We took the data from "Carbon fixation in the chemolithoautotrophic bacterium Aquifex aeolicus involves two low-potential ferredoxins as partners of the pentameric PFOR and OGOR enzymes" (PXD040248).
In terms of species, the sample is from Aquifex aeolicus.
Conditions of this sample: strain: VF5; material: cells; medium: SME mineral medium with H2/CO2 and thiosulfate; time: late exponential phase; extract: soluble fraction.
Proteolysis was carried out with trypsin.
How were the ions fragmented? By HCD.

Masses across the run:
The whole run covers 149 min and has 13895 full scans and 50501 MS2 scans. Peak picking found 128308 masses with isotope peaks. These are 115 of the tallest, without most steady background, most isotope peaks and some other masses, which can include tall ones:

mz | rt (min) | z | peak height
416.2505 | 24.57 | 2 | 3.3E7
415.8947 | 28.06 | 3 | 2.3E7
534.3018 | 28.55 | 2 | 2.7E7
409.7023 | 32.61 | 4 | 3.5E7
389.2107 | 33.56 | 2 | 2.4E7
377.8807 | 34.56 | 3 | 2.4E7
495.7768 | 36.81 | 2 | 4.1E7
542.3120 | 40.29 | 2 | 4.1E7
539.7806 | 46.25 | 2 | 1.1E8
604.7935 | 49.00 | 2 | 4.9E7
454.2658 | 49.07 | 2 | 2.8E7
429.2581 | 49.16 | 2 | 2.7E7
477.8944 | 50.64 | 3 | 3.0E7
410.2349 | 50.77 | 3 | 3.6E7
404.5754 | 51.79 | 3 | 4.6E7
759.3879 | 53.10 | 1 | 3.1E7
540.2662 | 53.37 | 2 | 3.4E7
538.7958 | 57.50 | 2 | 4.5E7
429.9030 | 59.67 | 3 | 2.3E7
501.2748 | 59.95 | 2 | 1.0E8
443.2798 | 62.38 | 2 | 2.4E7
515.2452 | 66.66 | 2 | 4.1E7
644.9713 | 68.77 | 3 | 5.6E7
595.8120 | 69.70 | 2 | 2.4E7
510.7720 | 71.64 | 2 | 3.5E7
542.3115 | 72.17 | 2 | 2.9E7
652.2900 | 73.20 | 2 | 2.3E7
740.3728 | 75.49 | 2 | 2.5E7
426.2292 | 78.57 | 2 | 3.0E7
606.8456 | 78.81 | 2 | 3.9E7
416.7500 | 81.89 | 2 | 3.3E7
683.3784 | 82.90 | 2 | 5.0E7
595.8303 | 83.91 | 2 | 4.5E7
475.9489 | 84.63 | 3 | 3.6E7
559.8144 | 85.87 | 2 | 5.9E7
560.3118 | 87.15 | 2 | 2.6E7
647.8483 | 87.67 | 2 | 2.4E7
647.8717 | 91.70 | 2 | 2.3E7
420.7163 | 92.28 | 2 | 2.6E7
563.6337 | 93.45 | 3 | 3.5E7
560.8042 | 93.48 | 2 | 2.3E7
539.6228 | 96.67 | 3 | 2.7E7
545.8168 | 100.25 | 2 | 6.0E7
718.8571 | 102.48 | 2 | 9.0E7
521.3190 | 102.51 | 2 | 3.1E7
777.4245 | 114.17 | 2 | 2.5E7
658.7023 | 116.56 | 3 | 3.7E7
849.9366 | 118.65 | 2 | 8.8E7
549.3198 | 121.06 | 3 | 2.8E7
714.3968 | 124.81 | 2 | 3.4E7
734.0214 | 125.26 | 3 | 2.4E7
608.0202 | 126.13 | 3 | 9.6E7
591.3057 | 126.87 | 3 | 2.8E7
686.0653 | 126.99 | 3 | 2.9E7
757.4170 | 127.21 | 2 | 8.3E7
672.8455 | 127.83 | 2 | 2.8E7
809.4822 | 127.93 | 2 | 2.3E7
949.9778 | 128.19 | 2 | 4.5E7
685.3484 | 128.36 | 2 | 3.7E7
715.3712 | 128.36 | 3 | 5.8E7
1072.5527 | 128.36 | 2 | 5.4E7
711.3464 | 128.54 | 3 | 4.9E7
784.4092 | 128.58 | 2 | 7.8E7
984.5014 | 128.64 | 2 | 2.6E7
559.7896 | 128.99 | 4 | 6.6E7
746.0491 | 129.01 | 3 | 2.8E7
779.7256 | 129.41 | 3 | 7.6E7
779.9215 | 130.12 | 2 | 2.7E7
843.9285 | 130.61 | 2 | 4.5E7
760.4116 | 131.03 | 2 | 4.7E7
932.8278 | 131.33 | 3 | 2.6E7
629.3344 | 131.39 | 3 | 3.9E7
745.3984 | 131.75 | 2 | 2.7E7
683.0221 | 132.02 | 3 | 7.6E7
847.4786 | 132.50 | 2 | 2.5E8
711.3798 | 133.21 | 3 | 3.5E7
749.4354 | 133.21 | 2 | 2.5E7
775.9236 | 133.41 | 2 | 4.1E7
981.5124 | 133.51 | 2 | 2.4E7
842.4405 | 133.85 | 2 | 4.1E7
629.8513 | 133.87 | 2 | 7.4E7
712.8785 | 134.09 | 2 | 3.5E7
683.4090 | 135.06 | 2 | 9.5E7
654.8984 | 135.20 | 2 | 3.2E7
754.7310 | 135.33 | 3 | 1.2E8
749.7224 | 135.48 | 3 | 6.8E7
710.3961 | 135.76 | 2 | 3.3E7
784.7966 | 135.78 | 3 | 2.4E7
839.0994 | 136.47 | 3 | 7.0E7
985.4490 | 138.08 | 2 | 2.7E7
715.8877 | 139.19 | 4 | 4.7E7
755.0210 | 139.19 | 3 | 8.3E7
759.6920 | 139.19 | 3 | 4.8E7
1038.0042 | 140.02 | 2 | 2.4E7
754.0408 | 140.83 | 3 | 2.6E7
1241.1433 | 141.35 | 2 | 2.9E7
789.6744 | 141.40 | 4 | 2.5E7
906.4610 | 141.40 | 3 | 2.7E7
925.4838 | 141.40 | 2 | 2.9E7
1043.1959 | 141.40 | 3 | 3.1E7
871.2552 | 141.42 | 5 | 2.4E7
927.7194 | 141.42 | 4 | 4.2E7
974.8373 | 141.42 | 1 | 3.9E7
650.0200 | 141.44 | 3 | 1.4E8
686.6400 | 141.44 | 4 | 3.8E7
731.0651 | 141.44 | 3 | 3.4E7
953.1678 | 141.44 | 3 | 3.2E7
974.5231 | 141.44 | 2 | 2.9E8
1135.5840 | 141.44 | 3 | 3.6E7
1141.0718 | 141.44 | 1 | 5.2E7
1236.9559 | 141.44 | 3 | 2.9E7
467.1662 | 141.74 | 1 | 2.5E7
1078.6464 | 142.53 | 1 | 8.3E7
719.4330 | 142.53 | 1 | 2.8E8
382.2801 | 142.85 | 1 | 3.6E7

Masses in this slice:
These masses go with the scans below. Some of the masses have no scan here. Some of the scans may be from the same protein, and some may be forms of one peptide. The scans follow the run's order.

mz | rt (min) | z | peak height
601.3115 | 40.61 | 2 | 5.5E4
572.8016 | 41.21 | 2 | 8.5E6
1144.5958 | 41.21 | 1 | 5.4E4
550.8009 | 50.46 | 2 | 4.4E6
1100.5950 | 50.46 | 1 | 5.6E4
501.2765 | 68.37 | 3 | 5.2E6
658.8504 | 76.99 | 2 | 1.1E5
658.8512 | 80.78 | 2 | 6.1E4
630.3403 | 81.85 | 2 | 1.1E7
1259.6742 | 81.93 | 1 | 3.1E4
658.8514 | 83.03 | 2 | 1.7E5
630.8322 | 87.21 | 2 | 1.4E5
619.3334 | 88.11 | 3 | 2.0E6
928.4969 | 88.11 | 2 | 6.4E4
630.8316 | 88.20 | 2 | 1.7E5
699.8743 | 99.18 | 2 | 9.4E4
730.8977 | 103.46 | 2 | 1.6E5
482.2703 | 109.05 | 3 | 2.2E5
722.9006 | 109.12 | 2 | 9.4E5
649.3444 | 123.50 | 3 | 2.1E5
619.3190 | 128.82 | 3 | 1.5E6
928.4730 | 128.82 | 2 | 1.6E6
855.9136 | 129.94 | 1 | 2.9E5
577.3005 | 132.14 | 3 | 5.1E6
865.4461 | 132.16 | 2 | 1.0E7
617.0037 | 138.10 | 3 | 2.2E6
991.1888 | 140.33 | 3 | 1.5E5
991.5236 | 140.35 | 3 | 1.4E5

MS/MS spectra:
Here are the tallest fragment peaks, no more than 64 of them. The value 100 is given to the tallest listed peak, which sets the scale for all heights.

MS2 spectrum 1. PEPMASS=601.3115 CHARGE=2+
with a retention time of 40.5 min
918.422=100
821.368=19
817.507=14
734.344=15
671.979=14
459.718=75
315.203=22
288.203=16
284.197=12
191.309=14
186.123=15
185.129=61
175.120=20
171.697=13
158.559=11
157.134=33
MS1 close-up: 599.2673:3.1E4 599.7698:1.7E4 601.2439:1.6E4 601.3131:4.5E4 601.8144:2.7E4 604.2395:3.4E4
Best candidate: AIVPSGASTGE[+57.0215]R - 35%
Fragment annotation: 157.134 -> a_2, 175.120 -> y_1, 185.129 -> b_2, 284.197 -> b_3, 459.718 -> y_9++, 734.344 -> y_7, 821.368 -> y_8, 918.422 -> y_9

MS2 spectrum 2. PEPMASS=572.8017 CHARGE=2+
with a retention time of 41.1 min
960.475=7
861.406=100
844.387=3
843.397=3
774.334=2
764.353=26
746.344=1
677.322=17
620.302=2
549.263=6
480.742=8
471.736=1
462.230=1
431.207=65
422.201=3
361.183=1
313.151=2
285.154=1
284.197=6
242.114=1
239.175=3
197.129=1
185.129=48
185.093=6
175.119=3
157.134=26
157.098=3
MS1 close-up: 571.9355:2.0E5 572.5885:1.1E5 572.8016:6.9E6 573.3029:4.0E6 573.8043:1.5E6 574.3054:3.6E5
Best candidate: AIVPSGASTGER - 99%
Fragment annotation: 157.098 -> int. PS-CO, 157.134 -> a_2, 175.119 -> y_1, 185.093 -> int. PS, 185.129 -> b_2, 197.129 -> int. VP, 242.114 -> int. PSG, 284.197 -> b_3, 313.151 -> int. PSGA, 361.183 -> y_3, 422.201 -> y_9-H2O++, 431.207 -> y_9++, 462.230 -> y_4, 471.736 -> y_10-H2O++, 480.742 -> y_10++, 549.263 -> y_5, 620.302 -> y_6, 677.322 -> y_7, 746.344 -> y_8-H2O, 764.353 -> y_8, 843.397 -> y_9-H2O, 844.387 -> y_9-NH3, 861.406 -> y_9, 960.475 -> y_10

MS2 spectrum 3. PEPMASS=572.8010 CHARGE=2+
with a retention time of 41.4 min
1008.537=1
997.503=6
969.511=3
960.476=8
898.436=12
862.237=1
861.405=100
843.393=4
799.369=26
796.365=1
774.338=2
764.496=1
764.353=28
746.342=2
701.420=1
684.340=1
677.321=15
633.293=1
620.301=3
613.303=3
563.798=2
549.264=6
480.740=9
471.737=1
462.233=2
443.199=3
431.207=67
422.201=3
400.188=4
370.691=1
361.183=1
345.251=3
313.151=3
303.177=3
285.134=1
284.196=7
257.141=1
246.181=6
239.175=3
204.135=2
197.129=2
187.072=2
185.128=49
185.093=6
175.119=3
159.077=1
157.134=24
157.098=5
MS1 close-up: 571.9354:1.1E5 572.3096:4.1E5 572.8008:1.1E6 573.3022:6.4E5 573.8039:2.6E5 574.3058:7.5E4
The same precursor as scan 2 and at about the same time. The peaks in common include scan 2's y_5, y_6, y_7, y_8, y_9, y_9++, y_10 and y_10++.
Best candidate: AIVPSGASTGER - 99%
Fragment annotation: 157.098 -> int. PS-CO, 157.134 -> a_2, 159.077 -> int. AS, 175.119 -> y_1, 185.093 -> int. PS, 185.128 -> b_2, 187.072 -> int. GE, 197.129 -> int. VP, 284.196 -> b_3, 313.151 -> int. PSGA, 361.183 -> y_3, 422.201 -> y_9-H2O++, 431.207 -> y_9++, 462.233 -> y_4, 471.737 -> y_10-H2O++, 480.740 -> y_10++, 549.264 -> y_5, 563.798 -> prec-H2O++, 620.301 -> y_6, 677.321 -> y_7, 746.342 -> y_8-H2O, 764.353 -> y_8, 843.393 -> y_9-H2O, 861.405 -> y_9, 960.476 -> y_10

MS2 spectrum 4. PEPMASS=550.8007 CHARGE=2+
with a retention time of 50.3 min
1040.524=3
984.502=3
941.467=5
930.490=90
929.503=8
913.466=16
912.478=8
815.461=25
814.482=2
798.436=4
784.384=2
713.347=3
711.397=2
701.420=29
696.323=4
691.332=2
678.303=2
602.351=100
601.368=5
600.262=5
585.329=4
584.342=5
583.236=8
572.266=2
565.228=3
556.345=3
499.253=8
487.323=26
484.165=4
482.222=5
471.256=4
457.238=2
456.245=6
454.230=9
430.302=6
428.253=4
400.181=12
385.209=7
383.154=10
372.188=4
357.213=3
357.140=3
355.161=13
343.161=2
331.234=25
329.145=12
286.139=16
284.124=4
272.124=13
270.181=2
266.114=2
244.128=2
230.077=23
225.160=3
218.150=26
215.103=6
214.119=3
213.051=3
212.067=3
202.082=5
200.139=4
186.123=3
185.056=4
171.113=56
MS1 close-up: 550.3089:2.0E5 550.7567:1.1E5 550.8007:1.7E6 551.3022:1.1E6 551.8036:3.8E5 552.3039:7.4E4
Best candidate: AVDNVN[+0.9840]GVIAK - 99%
Fragment annotation: 171.113 -> b_2, 186.123 -> int. NV-CO, 200.139 -> y_2-H2O, 202.082 -> int. DN-CO, 214.119 -> int. NV, 215.103 -> int. VD, 218.150 -> y_2, 230.077 -> int. DN, 270.181 -> int. GVI, 272.124 -> int. VN[+0.9840]G, 286.139 -> b_3, 329.145 -> int. VDN, 331.234 -> y_3, 372.188 -> a_4, 383.154 -> b_4-NH3, 385.209 -> int. N[+0.9840]GVI, 400.181 -> b_4, 430.302 -> y_4, 457.238 -> y_9-NH3++, 471.256 -> a_5, 482.222 -> b_5-NH3, 487.323 -> y_5, 499.253 -> b_5, 585.329 -> y_6-NH3, 602.351 -> y_6, 701.420 -> y_7, 798.436 -> y_8-NH3, 815.461 -> y_8, 912.478 -> y_9-H2O, 913.466 -> y_9-NH3, 930.490 -> y_9

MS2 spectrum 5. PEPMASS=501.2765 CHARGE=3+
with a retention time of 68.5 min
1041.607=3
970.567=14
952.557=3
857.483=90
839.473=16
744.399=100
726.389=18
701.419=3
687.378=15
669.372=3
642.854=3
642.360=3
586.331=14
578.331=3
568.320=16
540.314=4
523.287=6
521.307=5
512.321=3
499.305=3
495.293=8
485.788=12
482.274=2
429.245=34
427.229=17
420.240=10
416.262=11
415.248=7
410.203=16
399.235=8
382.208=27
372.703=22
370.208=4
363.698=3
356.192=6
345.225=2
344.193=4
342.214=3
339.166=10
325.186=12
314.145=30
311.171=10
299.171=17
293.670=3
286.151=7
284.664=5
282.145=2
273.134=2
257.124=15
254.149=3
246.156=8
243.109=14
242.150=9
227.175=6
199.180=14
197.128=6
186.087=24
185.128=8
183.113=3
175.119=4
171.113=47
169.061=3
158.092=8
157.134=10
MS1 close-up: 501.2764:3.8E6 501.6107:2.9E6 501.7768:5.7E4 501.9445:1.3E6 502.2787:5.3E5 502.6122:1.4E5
Best candidate: no confident match

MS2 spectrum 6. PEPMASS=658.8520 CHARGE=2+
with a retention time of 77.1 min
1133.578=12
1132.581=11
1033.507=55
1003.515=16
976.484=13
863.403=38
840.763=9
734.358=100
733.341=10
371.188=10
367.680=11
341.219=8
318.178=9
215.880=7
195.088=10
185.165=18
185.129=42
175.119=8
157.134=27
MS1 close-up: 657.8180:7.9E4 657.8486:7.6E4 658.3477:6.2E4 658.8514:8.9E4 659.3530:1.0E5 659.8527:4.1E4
Best candidate: unidentified

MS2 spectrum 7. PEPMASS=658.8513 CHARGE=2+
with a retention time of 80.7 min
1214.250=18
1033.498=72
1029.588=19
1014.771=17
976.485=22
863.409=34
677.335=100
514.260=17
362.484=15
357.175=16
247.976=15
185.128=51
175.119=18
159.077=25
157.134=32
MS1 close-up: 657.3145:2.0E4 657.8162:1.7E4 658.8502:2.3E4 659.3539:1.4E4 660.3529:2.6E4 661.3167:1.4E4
Best candidate: ALVGLE[+57.0215]PYNQR - 90%
Fragment annotation: 157.134 -> a_2, 175.119 -> y_1, 185.128 -> b_2, 357.175 -> int. GLE[+57.0215], 677.335 -> y_5, 863.409 -> y_6, 976.485 -> y_7, 1033.498 -> y_8

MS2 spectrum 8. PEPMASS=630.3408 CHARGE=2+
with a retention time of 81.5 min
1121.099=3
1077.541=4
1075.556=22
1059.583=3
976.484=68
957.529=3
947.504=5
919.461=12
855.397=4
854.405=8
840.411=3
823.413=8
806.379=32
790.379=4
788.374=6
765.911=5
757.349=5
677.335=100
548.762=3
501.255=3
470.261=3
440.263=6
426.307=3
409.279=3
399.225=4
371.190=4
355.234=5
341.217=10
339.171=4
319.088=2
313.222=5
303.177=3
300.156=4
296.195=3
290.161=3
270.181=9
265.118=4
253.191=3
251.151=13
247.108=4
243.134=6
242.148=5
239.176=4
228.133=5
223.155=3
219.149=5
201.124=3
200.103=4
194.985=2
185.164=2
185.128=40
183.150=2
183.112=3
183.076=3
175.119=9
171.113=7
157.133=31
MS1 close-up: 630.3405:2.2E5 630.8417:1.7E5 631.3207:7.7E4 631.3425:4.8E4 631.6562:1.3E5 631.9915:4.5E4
Relative to scan 7, this peptide measures about 57.02 Da lighter. The peaks in common include that scan's b_2, y_1 and y_5. Moved by the same mass: scan 7's y_6 to 806.379, y_7 to 919.461, y_8 to 976.484.
Best candidate: ALVGLEPYNQR - 99%
Fragment annotation: 157.133 -> a_2, 171.113 -> int. GL, 175.119 -> y_1, 185.128 -> b_2, 243.134 -> int. LE, 270.181 -> int. LVG, 300.156 -> int. GLE, 303.177 -> y_2, 313.222 -> a_4, 339.171 -> y_5++, 341.217 -> b_4, 399.225 -> int. VGLE, 677.335 -> y_5, 788.374 -> y_6-H2O, 806.379 -> y_6, 919.461 -> y_7, 976.484 -> y_8, 1075.556 -> y_9

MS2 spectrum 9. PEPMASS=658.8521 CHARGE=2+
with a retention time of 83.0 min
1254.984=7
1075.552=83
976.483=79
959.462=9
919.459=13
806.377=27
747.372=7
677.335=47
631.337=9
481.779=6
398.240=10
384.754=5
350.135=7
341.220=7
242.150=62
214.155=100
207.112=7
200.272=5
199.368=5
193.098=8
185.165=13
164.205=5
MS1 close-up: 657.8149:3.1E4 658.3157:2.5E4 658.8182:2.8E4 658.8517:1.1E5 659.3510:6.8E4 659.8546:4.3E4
Compared with scan 8, the neutral mass is about 57.02 Da heavier. Recurring here: scan 8's y_5, y_6, y_7, y_8 and y_9. Shifted by that mass: that scan's b_2 to 242.150, b_4 to 398.240.
Best candidate: [+57.0215]-ALVGLEPYNQR - 70%
Fragment annotation: 214.155 -> a_2, 242.150 -> b_2, 341.220 -> b_3, 398.240 -> b_4, 677.335 -> y_5, 806.377 -> y_6, 919.459 -> y_7, 959.462 -> y_8-NH3, 976.483 -> y_8, 1075.552 -> y_9

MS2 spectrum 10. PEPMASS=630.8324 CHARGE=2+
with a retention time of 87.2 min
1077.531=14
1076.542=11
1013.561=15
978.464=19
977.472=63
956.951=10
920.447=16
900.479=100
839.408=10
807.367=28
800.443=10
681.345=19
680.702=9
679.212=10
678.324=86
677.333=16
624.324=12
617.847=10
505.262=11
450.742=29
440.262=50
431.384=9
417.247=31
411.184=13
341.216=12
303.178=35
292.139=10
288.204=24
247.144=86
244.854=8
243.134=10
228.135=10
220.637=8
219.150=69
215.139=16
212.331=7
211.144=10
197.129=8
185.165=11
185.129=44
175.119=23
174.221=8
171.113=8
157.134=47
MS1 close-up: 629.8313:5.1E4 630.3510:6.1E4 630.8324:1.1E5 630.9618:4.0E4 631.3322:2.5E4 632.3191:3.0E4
Compared with scan 8, the neutral mass is about 0.98 Da heavier. Shared peaks include scan 8's b_2, b_4, y_1 and y_2. Moved by the same mass: scan 8's y_5 to 678.324, y_6 to 807.367, y_7 to 920.447, y_8 to 977.472, y_9 to 1076.542.
Best candidate: ALVGLEPYN[+0.9840]QR - 95%
Fragment annotation: 157.134 -> a_2, 175.119 -> y_1, 185.129 -> b_2, 303.178 -> y_2, 341.216 -> b_4, 678.324 -> y_5, 807.367 -> y_6, 920.447 -> y_7, 977.472 -> y_8, 1076.542 -> y_9

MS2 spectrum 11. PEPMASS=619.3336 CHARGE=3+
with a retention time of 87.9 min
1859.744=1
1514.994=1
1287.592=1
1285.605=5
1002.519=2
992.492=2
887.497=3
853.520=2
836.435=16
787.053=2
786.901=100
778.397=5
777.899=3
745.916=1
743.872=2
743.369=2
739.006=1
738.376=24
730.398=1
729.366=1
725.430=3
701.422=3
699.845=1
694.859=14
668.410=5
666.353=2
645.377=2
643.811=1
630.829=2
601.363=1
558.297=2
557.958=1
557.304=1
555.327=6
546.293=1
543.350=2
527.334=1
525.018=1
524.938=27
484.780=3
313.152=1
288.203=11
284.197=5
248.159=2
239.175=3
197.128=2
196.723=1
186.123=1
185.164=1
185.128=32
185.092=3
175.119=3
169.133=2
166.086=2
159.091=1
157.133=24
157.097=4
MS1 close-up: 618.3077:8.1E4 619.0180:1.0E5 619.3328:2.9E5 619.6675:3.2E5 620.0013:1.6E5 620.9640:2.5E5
Relative to scan 2, this peptide measures about 711.39 Da heavier. Shared peaks include that scan's b_2, b_3 and y_1. Moved by the same mass, divided by the ion's charge: that scan's y_9++ to 786.901 (y_15++ here), y_10++ to 836.435 (y_16++ here).
Best candidate: AIVPSGASTGEREALELR - 99%
Fragment annotation: 157.097 -> int. PS-CO, 157.133 -> a_2, 169.133 -> int. VP-CO, 175.119 -> y_1, 185.092 -> int. PS, 185.128 -> b_2, 197.128 -> int. VP, 284.197 -> b_3, 288.203 -> y_2, 313.152 -> int. PSGA, 524.938 -> y_15+++, 557.958 -> y_16+++, 558.297 -> y_16+++ 13C, 601.363 -> y_5, 630.829 -> y_11++, 666.353 -> y_12++, 694.859 -> y_13++, 729.366 -> y_14-H2O++, 738.376 -> y_14++, 777.899 -> y_15-H2O++, 778.397 -> y_15-H2O++ 13C, 786.901 -> y_15++, 836.435 -> y_16++

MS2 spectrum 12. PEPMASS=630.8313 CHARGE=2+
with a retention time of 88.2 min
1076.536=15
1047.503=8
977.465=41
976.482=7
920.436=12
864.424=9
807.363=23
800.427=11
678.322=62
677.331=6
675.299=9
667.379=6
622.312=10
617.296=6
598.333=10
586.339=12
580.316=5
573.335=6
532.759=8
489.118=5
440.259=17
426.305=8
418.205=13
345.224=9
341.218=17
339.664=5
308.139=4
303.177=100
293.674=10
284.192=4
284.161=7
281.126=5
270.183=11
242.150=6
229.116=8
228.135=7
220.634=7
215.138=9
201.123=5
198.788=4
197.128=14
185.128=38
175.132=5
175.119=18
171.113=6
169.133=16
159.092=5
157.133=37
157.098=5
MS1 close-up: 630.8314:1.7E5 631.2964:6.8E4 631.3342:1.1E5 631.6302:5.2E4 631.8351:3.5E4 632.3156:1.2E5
Same precursor as scan 10. The peaks in common include that scan's b_2, b_4, y_1, y_2, y_5, y_6, y_8 and y_9.
Best candidate: ALVGLEPYN[+0.9840]QR - 98%
Fragment annotation: 157.098 -> int. VG, 157.133 -> a_2, 171.113 -> int. GL, 175.119 -> y_1, 185.128 -> b_2, 270.183 -> int. LVG, 303.177 -> y_2, 339.664 -> y_5++, 341.218 -> b_4, 418.205 -> y_3, 678.322 -> y_5, 807.363 -> y_6, 977.465 -> y_8, 1076.536 -> y_9

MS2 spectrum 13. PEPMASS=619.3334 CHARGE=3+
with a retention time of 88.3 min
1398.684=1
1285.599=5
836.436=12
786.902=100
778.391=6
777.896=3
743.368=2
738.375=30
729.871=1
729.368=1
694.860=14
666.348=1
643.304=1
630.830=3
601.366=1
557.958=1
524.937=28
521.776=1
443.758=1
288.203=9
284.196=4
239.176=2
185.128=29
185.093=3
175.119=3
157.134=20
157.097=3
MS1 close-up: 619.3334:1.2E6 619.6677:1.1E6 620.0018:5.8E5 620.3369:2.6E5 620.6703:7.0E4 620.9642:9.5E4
The same precursor as scan 11 and at about the same time. The peaks in common include scan 11's y_11++, y_12++, y_13++, y_14++, y_15++, y_15+++, y_16++ and y_16+++.
Best candidate: AIVPSGASTGEREALELR - 99%
Fragment annotation: 157.097 -> int. PS-CO, 157.134 -> a_2, 175.119 -> y_1, 185.093 -> int. PS, 185.128 -> b_2, 284.196 -> b_3, 288.203 -> y_2, 443.758 -> y_7++, 524.937 -> y_15+++, 557.958 -> y_16+++, 601.366 -> y_5, 630.830 -> y_11++, 666.348 -> y_12++, 694.860 -> y_13++, 729.368 -> y_14-H2O++, 729.871 -> y_14-H2O++ 13C, 738.375 -> y_14++, 777.896 -> y_15-H2O++, 778.391 -> y_15-NH3++, 786.902 -> y_15++, 836.436 -> y_16++

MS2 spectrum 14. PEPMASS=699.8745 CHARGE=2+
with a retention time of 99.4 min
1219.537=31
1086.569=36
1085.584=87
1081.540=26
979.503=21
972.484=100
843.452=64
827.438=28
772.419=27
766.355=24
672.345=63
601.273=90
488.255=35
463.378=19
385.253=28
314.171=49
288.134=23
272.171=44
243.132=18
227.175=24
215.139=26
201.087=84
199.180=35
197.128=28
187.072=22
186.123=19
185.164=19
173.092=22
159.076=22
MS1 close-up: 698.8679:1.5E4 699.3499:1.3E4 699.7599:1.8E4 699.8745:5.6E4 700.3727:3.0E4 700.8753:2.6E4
Best candidate: none found

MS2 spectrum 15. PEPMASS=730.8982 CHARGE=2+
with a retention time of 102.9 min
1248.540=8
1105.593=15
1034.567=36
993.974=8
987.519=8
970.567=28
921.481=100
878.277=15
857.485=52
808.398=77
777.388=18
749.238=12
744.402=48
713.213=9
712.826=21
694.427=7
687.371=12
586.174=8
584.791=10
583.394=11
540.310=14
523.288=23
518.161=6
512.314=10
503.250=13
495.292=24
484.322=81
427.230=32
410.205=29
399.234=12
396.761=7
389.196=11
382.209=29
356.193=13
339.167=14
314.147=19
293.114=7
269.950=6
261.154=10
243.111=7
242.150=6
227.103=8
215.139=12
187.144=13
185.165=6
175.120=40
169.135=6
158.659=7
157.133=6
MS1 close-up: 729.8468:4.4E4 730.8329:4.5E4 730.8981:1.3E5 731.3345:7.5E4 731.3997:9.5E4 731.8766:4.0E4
Best candidate: LGANAILGTSM[+15.9949]AVAR - 90%
Fragment annotation: 175.120 -> y_1, 242.150 -> b_3, 314.147 -> int. GANA, 339.167 -> b_4-NH3, 356.193 -> b_4, 399.234 -> y_4-NH3, 410.205 -> b_5-NH3, 427.230 -> b_5, 523.288 -> b_6-NH3, 540.310 -> b_6, 744.402 -> y_8-CH4SO, 808.398 -> y_8, 857.485 -> y_9-CH4SO, 921.481 -> y_9, 970.567 -> y_10-CH4SO, 1034.567 -> y_10, 1105.593 -> y_11

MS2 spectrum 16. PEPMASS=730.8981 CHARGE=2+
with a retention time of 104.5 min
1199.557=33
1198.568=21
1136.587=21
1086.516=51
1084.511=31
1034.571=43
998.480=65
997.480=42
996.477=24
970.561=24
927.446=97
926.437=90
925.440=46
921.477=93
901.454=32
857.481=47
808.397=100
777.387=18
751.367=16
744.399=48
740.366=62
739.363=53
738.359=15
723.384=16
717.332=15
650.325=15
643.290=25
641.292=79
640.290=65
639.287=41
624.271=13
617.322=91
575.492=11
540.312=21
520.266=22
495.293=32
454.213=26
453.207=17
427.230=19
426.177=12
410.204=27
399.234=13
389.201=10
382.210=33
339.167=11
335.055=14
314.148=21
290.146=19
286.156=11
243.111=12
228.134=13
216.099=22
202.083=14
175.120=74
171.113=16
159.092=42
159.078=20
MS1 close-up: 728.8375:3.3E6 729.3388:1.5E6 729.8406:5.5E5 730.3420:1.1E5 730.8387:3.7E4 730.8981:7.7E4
The same precursor as scan 15, but 2 min later. The peaks in common include scan 15's b_5, b_6, y_1, y_8, y_9 and y_10.
Best candidate: LGANAILGTSM[+15.9949]AVAR - 99%
Fragment annotation: 171.113 -> b_2, 175.120 -> y_1, 243.111 -> int. GAN, 314.148 -> int. GANA, 339.167 -> b_4-NH3, 399.234 -> y_4-NH3, 410.204 -> b_5-NH3, 427.230 -> b_5, 540.312 -> b_6, 650.325 -> y_6, 744.399 -> y_8-CH4SO, 751.367 -> y_7, 808.397 -> y_8, 857.481 -> y_9-CH4SO, 921.477 -> y_9, 970.561 -> y_10-CH4SO, 1034.571 -> y_10

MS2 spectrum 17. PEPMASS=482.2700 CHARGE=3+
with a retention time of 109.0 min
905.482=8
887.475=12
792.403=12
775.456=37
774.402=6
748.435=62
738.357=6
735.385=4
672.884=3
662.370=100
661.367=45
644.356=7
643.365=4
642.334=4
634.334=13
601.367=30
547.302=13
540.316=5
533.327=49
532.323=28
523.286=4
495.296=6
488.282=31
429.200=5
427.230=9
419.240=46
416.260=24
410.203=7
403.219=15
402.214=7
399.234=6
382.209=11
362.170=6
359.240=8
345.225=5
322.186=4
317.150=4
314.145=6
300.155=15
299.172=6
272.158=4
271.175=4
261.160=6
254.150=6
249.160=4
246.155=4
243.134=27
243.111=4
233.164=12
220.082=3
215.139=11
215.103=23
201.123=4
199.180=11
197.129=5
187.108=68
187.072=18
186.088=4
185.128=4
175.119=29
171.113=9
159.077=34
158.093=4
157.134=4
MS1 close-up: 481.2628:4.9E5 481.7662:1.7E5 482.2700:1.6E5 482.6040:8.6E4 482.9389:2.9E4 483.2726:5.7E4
Relative to scan 16, the neutral mass is about 15.99 Da lighter. Recurring here: scan 16's b_2, b_5, b_6 and y_1. Shifted by that mass: that scan's y_6 to 634.334, y_7 to 735.385, y_8 to 792.403, y_9 to 905.482.
Best candidate: LGANAILGTSMAVAR - 99%
Fragment annotation: 158.093 -> y_1-NH3, 171.113 -> b_2, 175.119 -> y_1, 246.155 -> y_2, 345.225 -> y_3, 399.234 -> y_4-NH3, 410.203 -> b_5-NH3, 416.260 -> y_4, 427.230 -> b_5, 523.286 -> b_6-NH3, 540.316 -> b_6, 547.302 -> y_5, 634.334 -> y_6, 735.385 -> y_7, 774.402 -> y_8-H2O, 792.403 -> y_8, 887.475 -> y_9-H2O, 905.482 -> y_9
Probably mixed in: DAIEIPFR (2+), giving 187.072 -> b_2, 300.155 -> b_3, 322.186 -> y_2, 419.240 -> y_3, 429.200 -> b_4, 532.323 -> y_4, 661.367 -> y_5

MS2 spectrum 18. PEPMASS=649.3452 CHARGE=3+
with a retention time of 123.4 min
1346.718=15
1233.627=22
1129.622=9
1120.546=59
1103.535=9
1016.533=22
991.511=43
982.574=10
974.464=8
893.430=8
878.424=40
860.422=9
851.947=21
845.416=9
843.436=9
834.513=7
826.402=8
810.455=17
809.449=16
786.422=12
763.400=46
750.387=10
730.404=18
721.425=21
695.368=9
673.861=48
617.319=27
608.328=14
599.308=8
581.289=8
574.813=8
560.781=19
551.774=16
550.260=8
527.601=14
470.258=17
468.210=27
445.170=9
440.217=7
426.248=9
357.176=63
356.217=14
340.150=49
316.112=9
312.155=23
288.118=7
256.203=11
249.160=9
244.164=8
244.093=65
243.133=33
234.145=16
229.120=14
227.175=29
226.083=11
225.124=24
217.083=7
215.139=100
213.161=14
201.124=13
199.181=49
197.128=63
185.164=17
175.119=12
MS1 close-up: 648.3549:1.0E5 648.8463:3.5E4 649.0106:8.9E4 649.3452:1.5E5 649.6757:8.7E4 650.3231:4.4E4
Best candidate: EIDQILIELDGTENKSK via the M+1 peak - 90%; else ELDQILIELDGTENKSK via the M+1 peak - 10%
The I/L forms fit the peaks equally well.
Fragment annotation for the first candidate: 199.181 -> int. IL-CO, 201.124 -> int. ID-CO, 215.139 -> a_2, 225.124 -> b_2-H2O, 227.175 -> int. IL, 229.120 -> int. ID, 234.145 -> y_2, 243.133 -> b_2, 244.093 -> int. DQ, 288.118 -> int. GTE, 340.150 -> b_3-H2O, 356.217 -> int. LIE, 357.176 -> int. IDQ, 468.210 -> b_4-H2O, 470.258 -> int. IDQI, 551.774 -> y_10-H2O++, 560.781 -> y_10++, 581.289 -> b_5-H2O, 599.308 -> b_5, 617.319 -> y_11++, 673.861 -> y_12++, 695.368 -> b_6-NH3, 730.404 -> y_13++, 763.400 -> y_7, 843.436 -> y_15-NH3++, 851.947 -> y_15++, 860.422 -> y_8-H2O, 878.424 -> y_8, 974.464 -> y_9-NH3, 991.511 -> y_9, 1103.535 -> y_10-NH3, 1120.546 -> y_10, 1233.627 -> y_11, 1346.718 -> y_12

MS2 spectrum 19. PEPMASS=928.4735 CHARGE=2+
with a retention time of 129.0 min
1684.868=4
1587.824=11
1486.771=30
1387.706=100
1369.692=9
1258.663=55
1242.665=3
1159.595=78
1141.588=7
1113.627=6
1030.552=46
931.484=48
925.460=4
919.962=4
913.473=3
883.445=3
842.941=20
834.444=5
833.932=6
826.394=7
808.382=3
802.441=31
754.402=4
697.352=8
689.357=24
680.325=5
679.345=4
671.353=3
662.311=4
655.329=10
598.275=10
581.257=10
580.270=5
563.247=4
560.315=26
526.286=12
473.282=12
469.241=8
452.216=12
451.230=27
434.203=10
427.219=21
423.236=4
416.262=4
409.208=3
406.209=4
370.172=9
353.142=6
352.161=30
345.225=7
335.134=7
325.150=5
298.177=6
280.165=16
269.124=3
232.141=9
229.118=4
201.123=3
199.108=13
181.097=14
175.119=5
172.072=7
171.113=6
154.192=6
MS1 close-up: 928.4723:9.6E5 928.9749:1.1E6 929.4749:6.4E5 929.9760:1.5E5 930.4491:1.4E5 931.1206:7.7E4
Best candidate: GNPTVEVEVELESGALGR - 99%
Fragment annotation: 171.113 -> int. LG, 172.072 -> b_2, 175.119 -> y_1, 181.097 -> int. PT-H2O, 199.108 -> int. PT, 201.123 -> int. TV, 229.118 -> int. VE, 232.141 -> y_2, 269.124 -> b_3, 280.165 -> int. PTV-H2O, 298.177 -> int. PTV, 345.225 -> y_3, 352.161 -> b_4-H2O, 353.142 -> b_4-NH3, 370.172 -> b_4, 416.262 -> y_4, 427.219 -> int. PTVE, 451.230 -> b_5-H2O, 452.216 -> b_5-NH3, 469.241 -> b_5, 473.282 -> y_5, 526.286 -> int. PTVEV, 560.315 -> y_6, 580.270 -> b_6-H2O, 581.257 -> b_6-NH3, 655.329 -> int. PTVEVE, 671.353 -> y_7-H2O, 679.345 -> b_7-H2O, 680.325 -> b_7-NH3, 689.357 -> y_7, 697.352 -> b_7, 802.441 -> y_8, 808.382 -> b_8-H2O, 826.394 -> b_8, 833.932 -> y_16-H2O++, 842.941 -> y_16++, 913.473 -> y_9-H2O, 919.962 -> prec-NH3++, 925.460 -> b_9, 931.484 -> y_9, 1030.552 -> y_10, 1141.588 -> y_11-H2O, 1159.595 -> y_11, 1258.663 -> y_12, 1369.692 -> y_13-H2O, 1387.706 -> y_13, 1486.771 -> y_14, 1587.824 -> y_15, 1684.868 -> y_16

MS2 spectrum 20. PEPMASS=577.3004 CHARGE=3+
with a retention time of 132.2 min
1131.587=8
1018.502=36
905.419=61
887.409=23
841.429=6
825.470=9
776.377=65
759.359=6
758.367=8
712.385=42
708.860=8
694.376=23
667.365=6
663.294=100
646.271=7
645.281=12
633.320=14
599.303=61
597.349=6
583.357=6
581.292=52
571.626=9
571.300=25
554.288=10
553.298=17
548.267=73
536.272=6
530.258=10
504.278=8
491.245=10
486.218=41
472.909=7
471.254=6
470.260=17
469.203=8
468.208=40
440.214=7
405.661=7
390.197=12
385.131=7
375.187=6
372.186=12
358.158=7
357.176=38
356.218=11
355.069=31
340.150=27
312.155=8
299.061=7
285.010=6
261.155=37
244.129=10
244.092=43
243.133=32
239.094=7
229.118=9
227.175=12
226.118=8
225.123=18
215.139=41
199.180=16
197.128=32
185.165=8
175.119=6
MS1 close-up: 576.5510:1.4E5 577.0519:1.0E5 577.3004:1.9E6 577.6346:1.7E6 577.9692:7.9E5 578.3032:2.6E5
Best candidate: EIDQILIELDGTENK - 95%
Fragment annotation: 199.180 -> int. IL-CO, 215.139 -> a_2, 225.123 -> b_2-H2O, 227.175 -> int. IL, 229.118 -> int. ID, 243.133 -> b_2, 244.092 -> int. DQ, 244.129 -> y_2-NH3, 261.155 -> y_2, 340.150 -> b_3-H2O, 356.218 -> int. LIE, 357.176 -> int. IDQ, 358.158 -> b_3, 372.186 -> y_3-H2O, 390.197 -> y_3, 468.208 -> b_4-H2O, 470.260 -> int. IDQI, 486.218 -> b_4, 491.245 -> y_4, 530.258 -> y_5-H2O, 548.267 -> y_5, 571.300 -> prec-H2O+++, 571.626 -> prec-NH3+++, 581.292 -> b_5-H2O, 599.303 -> b_5, 645.281 -> y_6-H2O, 646.271 -> y_6-NH3, 663.294 -> y_6, 694.376 -> b_6-H2O, 712.385 -> b_6, 758.367 -> y_7-H2O, 776.377 -> y_7, 825.470 -> b_7, 887.409 -> y_8-H2O, 905.419 -> y_8, 1018.502 -> y_9, 1131.587 -> y_10

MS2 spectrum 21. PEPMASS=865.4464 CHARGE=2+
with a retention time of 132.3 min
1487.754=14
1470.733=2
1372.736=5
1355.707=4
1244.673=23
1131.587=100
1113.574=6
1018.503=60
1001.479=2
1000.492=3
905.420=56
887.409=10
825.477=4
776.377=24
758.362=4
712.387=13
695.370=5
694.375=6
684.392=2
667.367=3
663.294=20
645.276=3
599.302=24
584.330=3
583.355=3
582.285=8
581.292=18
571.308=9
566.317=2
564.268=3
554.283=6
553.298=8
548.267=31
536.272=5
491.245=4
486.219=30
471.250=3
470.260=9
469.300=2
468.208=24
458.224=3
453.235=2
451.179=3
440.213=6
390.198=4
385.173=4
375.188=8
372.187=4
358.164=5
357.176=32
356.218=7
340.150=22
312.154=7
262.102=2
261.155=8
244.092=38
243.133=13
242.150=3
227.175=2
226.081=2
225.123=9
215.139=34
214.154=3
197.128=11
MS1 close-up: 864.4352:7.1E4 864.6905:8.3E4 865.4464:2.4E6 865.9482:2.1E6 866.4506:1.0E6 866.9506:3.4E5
The same neutral mass as scan 20, in a different charge state and at about the same time. Recurring here: that scan's y_3, y_4, y_5, y_6, y_7, y_8, y_9 and y_10.
Best candidate: EIDQILIELDGTENK - 95%
Fragment annotation: 214.154 -> int. QI-CO, 215.139 -> a_2, 225.123 -> b_2-H2O, 227.175 -> int. IL, 242.150 -> int. QI, 243.133 -> b_2, 244.092 -> int. DQ, 261.155 -> y_2, 340.150 -> b_3-H2O, 356.218 -> int. LIE, 357.176 -> int. IDQ, 358.164 -> b_3, 372.187 -> y_3-H2O, 390.198 -> y_3, 458.224 -> a_4, 468.208 -> b_4-H2O, 469.300 -> int. ILIE, 470.260 -> int. IDQI, 486.219 -> b_4, 491.245 -> y_4, 548.267 -> y_5, 571.308 -> a_5, 581.292 -> b_5-H2O, 599.302 -> b_5, 663.294 -> y_6, 684.392 -> a_6, 694.375 -> b_6-H2O, 712.387 -> b_6, 758.362 -> y_7-H2O, 776.377 -> y_7, 825.477 -> b_7, 887.409 -> y_8-H2O, 905.420 -> y_8, 1000.492 -> y_9-H2O, 1001.479 -> y_9-NH3, 1018.503 -> y_9, 1113.574 -> y_10-H2O, 1131.587 -> y_10, 1244.673 -> y_11, 1355.707 -> y_12-NH3, 1372.736 -> y_12, 1470.733 -> y_13-NH3, 1487.754 -> y_13

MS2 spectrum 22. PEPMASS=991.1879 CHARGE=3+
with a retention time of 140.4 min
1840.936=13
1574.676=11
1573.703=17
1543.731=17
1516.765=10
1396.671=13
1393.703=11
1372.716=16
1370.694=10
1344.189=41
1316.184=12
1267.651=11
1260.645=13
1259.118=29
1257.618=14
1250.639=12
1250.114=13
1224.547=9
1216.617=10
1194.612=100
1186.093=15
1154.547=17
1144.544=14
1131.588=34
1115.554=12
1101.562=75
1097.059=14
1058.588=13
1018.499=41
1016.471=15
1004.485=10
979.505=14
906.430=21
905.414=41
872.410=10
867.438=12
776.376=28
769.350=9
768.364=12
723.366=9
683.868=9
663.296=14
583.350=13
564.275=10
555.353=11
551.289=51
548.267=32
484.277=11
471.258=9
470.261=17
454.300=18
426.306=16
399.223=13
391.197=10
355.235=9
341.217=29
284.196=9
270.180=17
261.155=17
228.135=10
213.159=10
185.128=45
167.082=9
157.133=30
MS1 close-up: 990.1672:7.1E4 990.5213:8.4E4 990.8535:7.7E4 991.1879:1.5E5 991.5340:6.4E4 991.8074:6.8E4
Best candidate: ALVGLEPYNQREIDQILIELDGTENK via the M+1 peak - 99%
Fragment annotation: 157.133 -> a_2, 185.128 -> b_2, 213.159 -> int. LV, 261.155 -> y_2, 270.180 -> int. LVG, 284.196 -> b_3, 341.217 -> b_4, 355.235 -> int. QIL, 399.223 -> int. VGLE, 426.306 -> a_5, 454.300 -> b_5, 470.261 -> int. IDQI, 548.267 -> y_5, 583.350 -> b_6, 663.296 -> y_6, 776.376 -> y_7, 905.414 -> y_8, 1018.499 -> y_9, 1131.588 -> y_10, 1186.093 -> y_20-NH3++, 1194.612 -> y_20++, 1250.114 -> y_21-H2O++, 1259.118 -> y_21++, 1344.189 -> y_23++, 1370.694 -> b_12, 1372.716 -> y_12, 1393.703 -> y_24++

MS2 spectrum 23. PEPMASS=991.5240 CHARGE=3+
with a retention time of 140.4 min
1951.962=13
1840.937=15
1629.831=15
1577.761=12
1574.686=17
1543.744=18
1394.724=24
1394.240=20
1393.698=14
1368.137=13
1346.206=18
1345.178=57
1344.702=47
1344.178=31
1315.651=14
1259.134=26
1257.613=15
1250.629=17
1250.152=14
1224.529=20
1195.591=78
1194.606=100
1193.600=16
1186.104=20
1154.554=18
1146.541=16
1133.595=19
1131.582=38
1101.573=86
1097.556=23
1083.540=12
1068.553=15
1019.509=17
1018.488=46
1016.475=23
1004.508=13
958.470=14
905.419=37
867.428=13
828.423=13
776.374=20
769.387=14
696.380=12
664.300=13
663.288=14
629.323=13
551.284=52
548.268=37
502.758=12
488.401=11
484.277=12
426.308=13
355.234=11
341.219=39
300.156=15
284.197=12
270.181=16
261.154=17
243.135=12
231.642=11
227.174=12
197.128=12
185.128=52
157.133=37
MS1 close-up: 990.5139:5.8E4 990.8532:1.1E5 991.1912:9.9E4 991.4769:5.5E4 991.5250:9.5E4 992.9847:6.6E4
Best candidate: ALVGLEPYNQREIDQILIELDGTENK via the M+2 peak - 90%
Fragment annotation: 157.133 -> a_2, 185.128 -> b_2, 261.154 -> y_2, 270.181 -> int. LVG, 284.197 -> b_3, 300.156 -> int. GLE, 341.219 -> b_4, 355.234 -> int. QIL, 548.268 -> y_5, 663.288 -> y_6, 776.374 -> y_7, 905.419 -> y_8, 1018.488 -> y_9, 1068.553 -> b_10-NH3, 1131.582 -> y_10, 1186.104 -> y_20-NH3++, 1194.606 -> y_20++, 1250.629 -> y_21-NH3++, 1259.134 -> y_21++, 1315.651 -> y_22++, 1344.178 -> y_23++, 1393.698 -> y_24++

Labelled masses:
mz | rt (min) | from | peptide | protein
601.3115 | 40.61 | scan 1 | AIVPSGASTGE[+57.0215]R (only a guess) | eno, if the peptide is right
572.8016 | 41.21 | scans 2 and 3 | AIVPSGASTGER | eno
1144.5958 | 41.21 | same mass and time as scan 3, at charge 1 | AIVPSGASTGER | eno
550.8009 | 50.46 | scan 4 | AVDNVN[+0.9840]GVIAK | eno
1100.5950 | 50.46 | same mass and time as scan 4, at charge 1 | AVDNVN[+0.9840]GVIAK | eno
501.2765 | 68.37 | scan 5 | unassigned | -
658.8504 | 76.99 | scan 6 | unassigned | -
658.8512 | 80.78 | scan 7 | ALVGLE[+57.0215]PYNQR | eno
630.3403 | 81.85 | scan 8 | ALVGLEPYNQR | eno
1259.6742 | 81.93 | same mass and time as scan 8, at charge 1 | ALVGLEPYNQR | eno
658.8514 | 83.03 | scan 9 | [+57.0215]-ALVGLEPYNQR (uncertain) | eno, if the peptide is right
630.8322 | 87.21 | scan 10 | ALVGLEPYN[+0.9840]QR | eno
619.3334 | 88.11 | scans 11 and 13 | AIVPSGASTGEREALELR | eno
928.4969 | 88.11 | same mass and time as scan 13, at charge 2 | AIVPSGASTGEREALELR | eno
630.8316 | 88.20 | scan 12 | ALVGLEPYN[+0.9840]QR | eno
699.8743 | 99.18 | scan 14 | unassigned | -
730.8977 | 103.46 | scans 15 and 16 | LGANAILGTSM[+15.9949]AVAR | eno
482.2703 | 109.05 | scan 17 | LGANAILGTSMAVAR | eno
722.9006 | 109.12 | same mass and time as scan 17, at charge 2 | LGANAILGTSMAVAR | eno
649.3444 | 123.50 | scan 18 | EIDQILIELDGTENKSK via the M+1 peak | eno
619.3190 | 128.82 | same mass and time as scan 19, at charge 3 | GNPTVEVEVELESGALGR | eno
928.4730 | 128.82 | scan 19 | GNPTVEVEVELESGALGR | eno
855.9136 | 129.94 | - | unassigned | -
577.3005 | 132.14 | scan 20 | EIDQILIELDGTENK | eno
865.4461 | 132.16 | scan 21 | EIDQILIELDGTENK | eno
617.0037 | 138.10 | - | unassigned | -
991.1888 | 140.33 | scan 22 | ALVGLEPYNQREIDQILIELDGTENK via the M+1 peak | eno
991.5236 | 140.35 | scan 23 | ALVGLEPYNQREIDQILIELDGTENK via the M+2 peak | eno

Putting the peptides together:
- Scans 2, 3, 4, 7, 8, 10, 11, 12, 13, 15, 16, 17, 18, 19, 20, 21, 22 and 23: 9 peptides of Enolase (eno, O66778). These scans cover residues 17-52 and 67-120 of its 426 residues. Scans 1 and 9 may belong here too.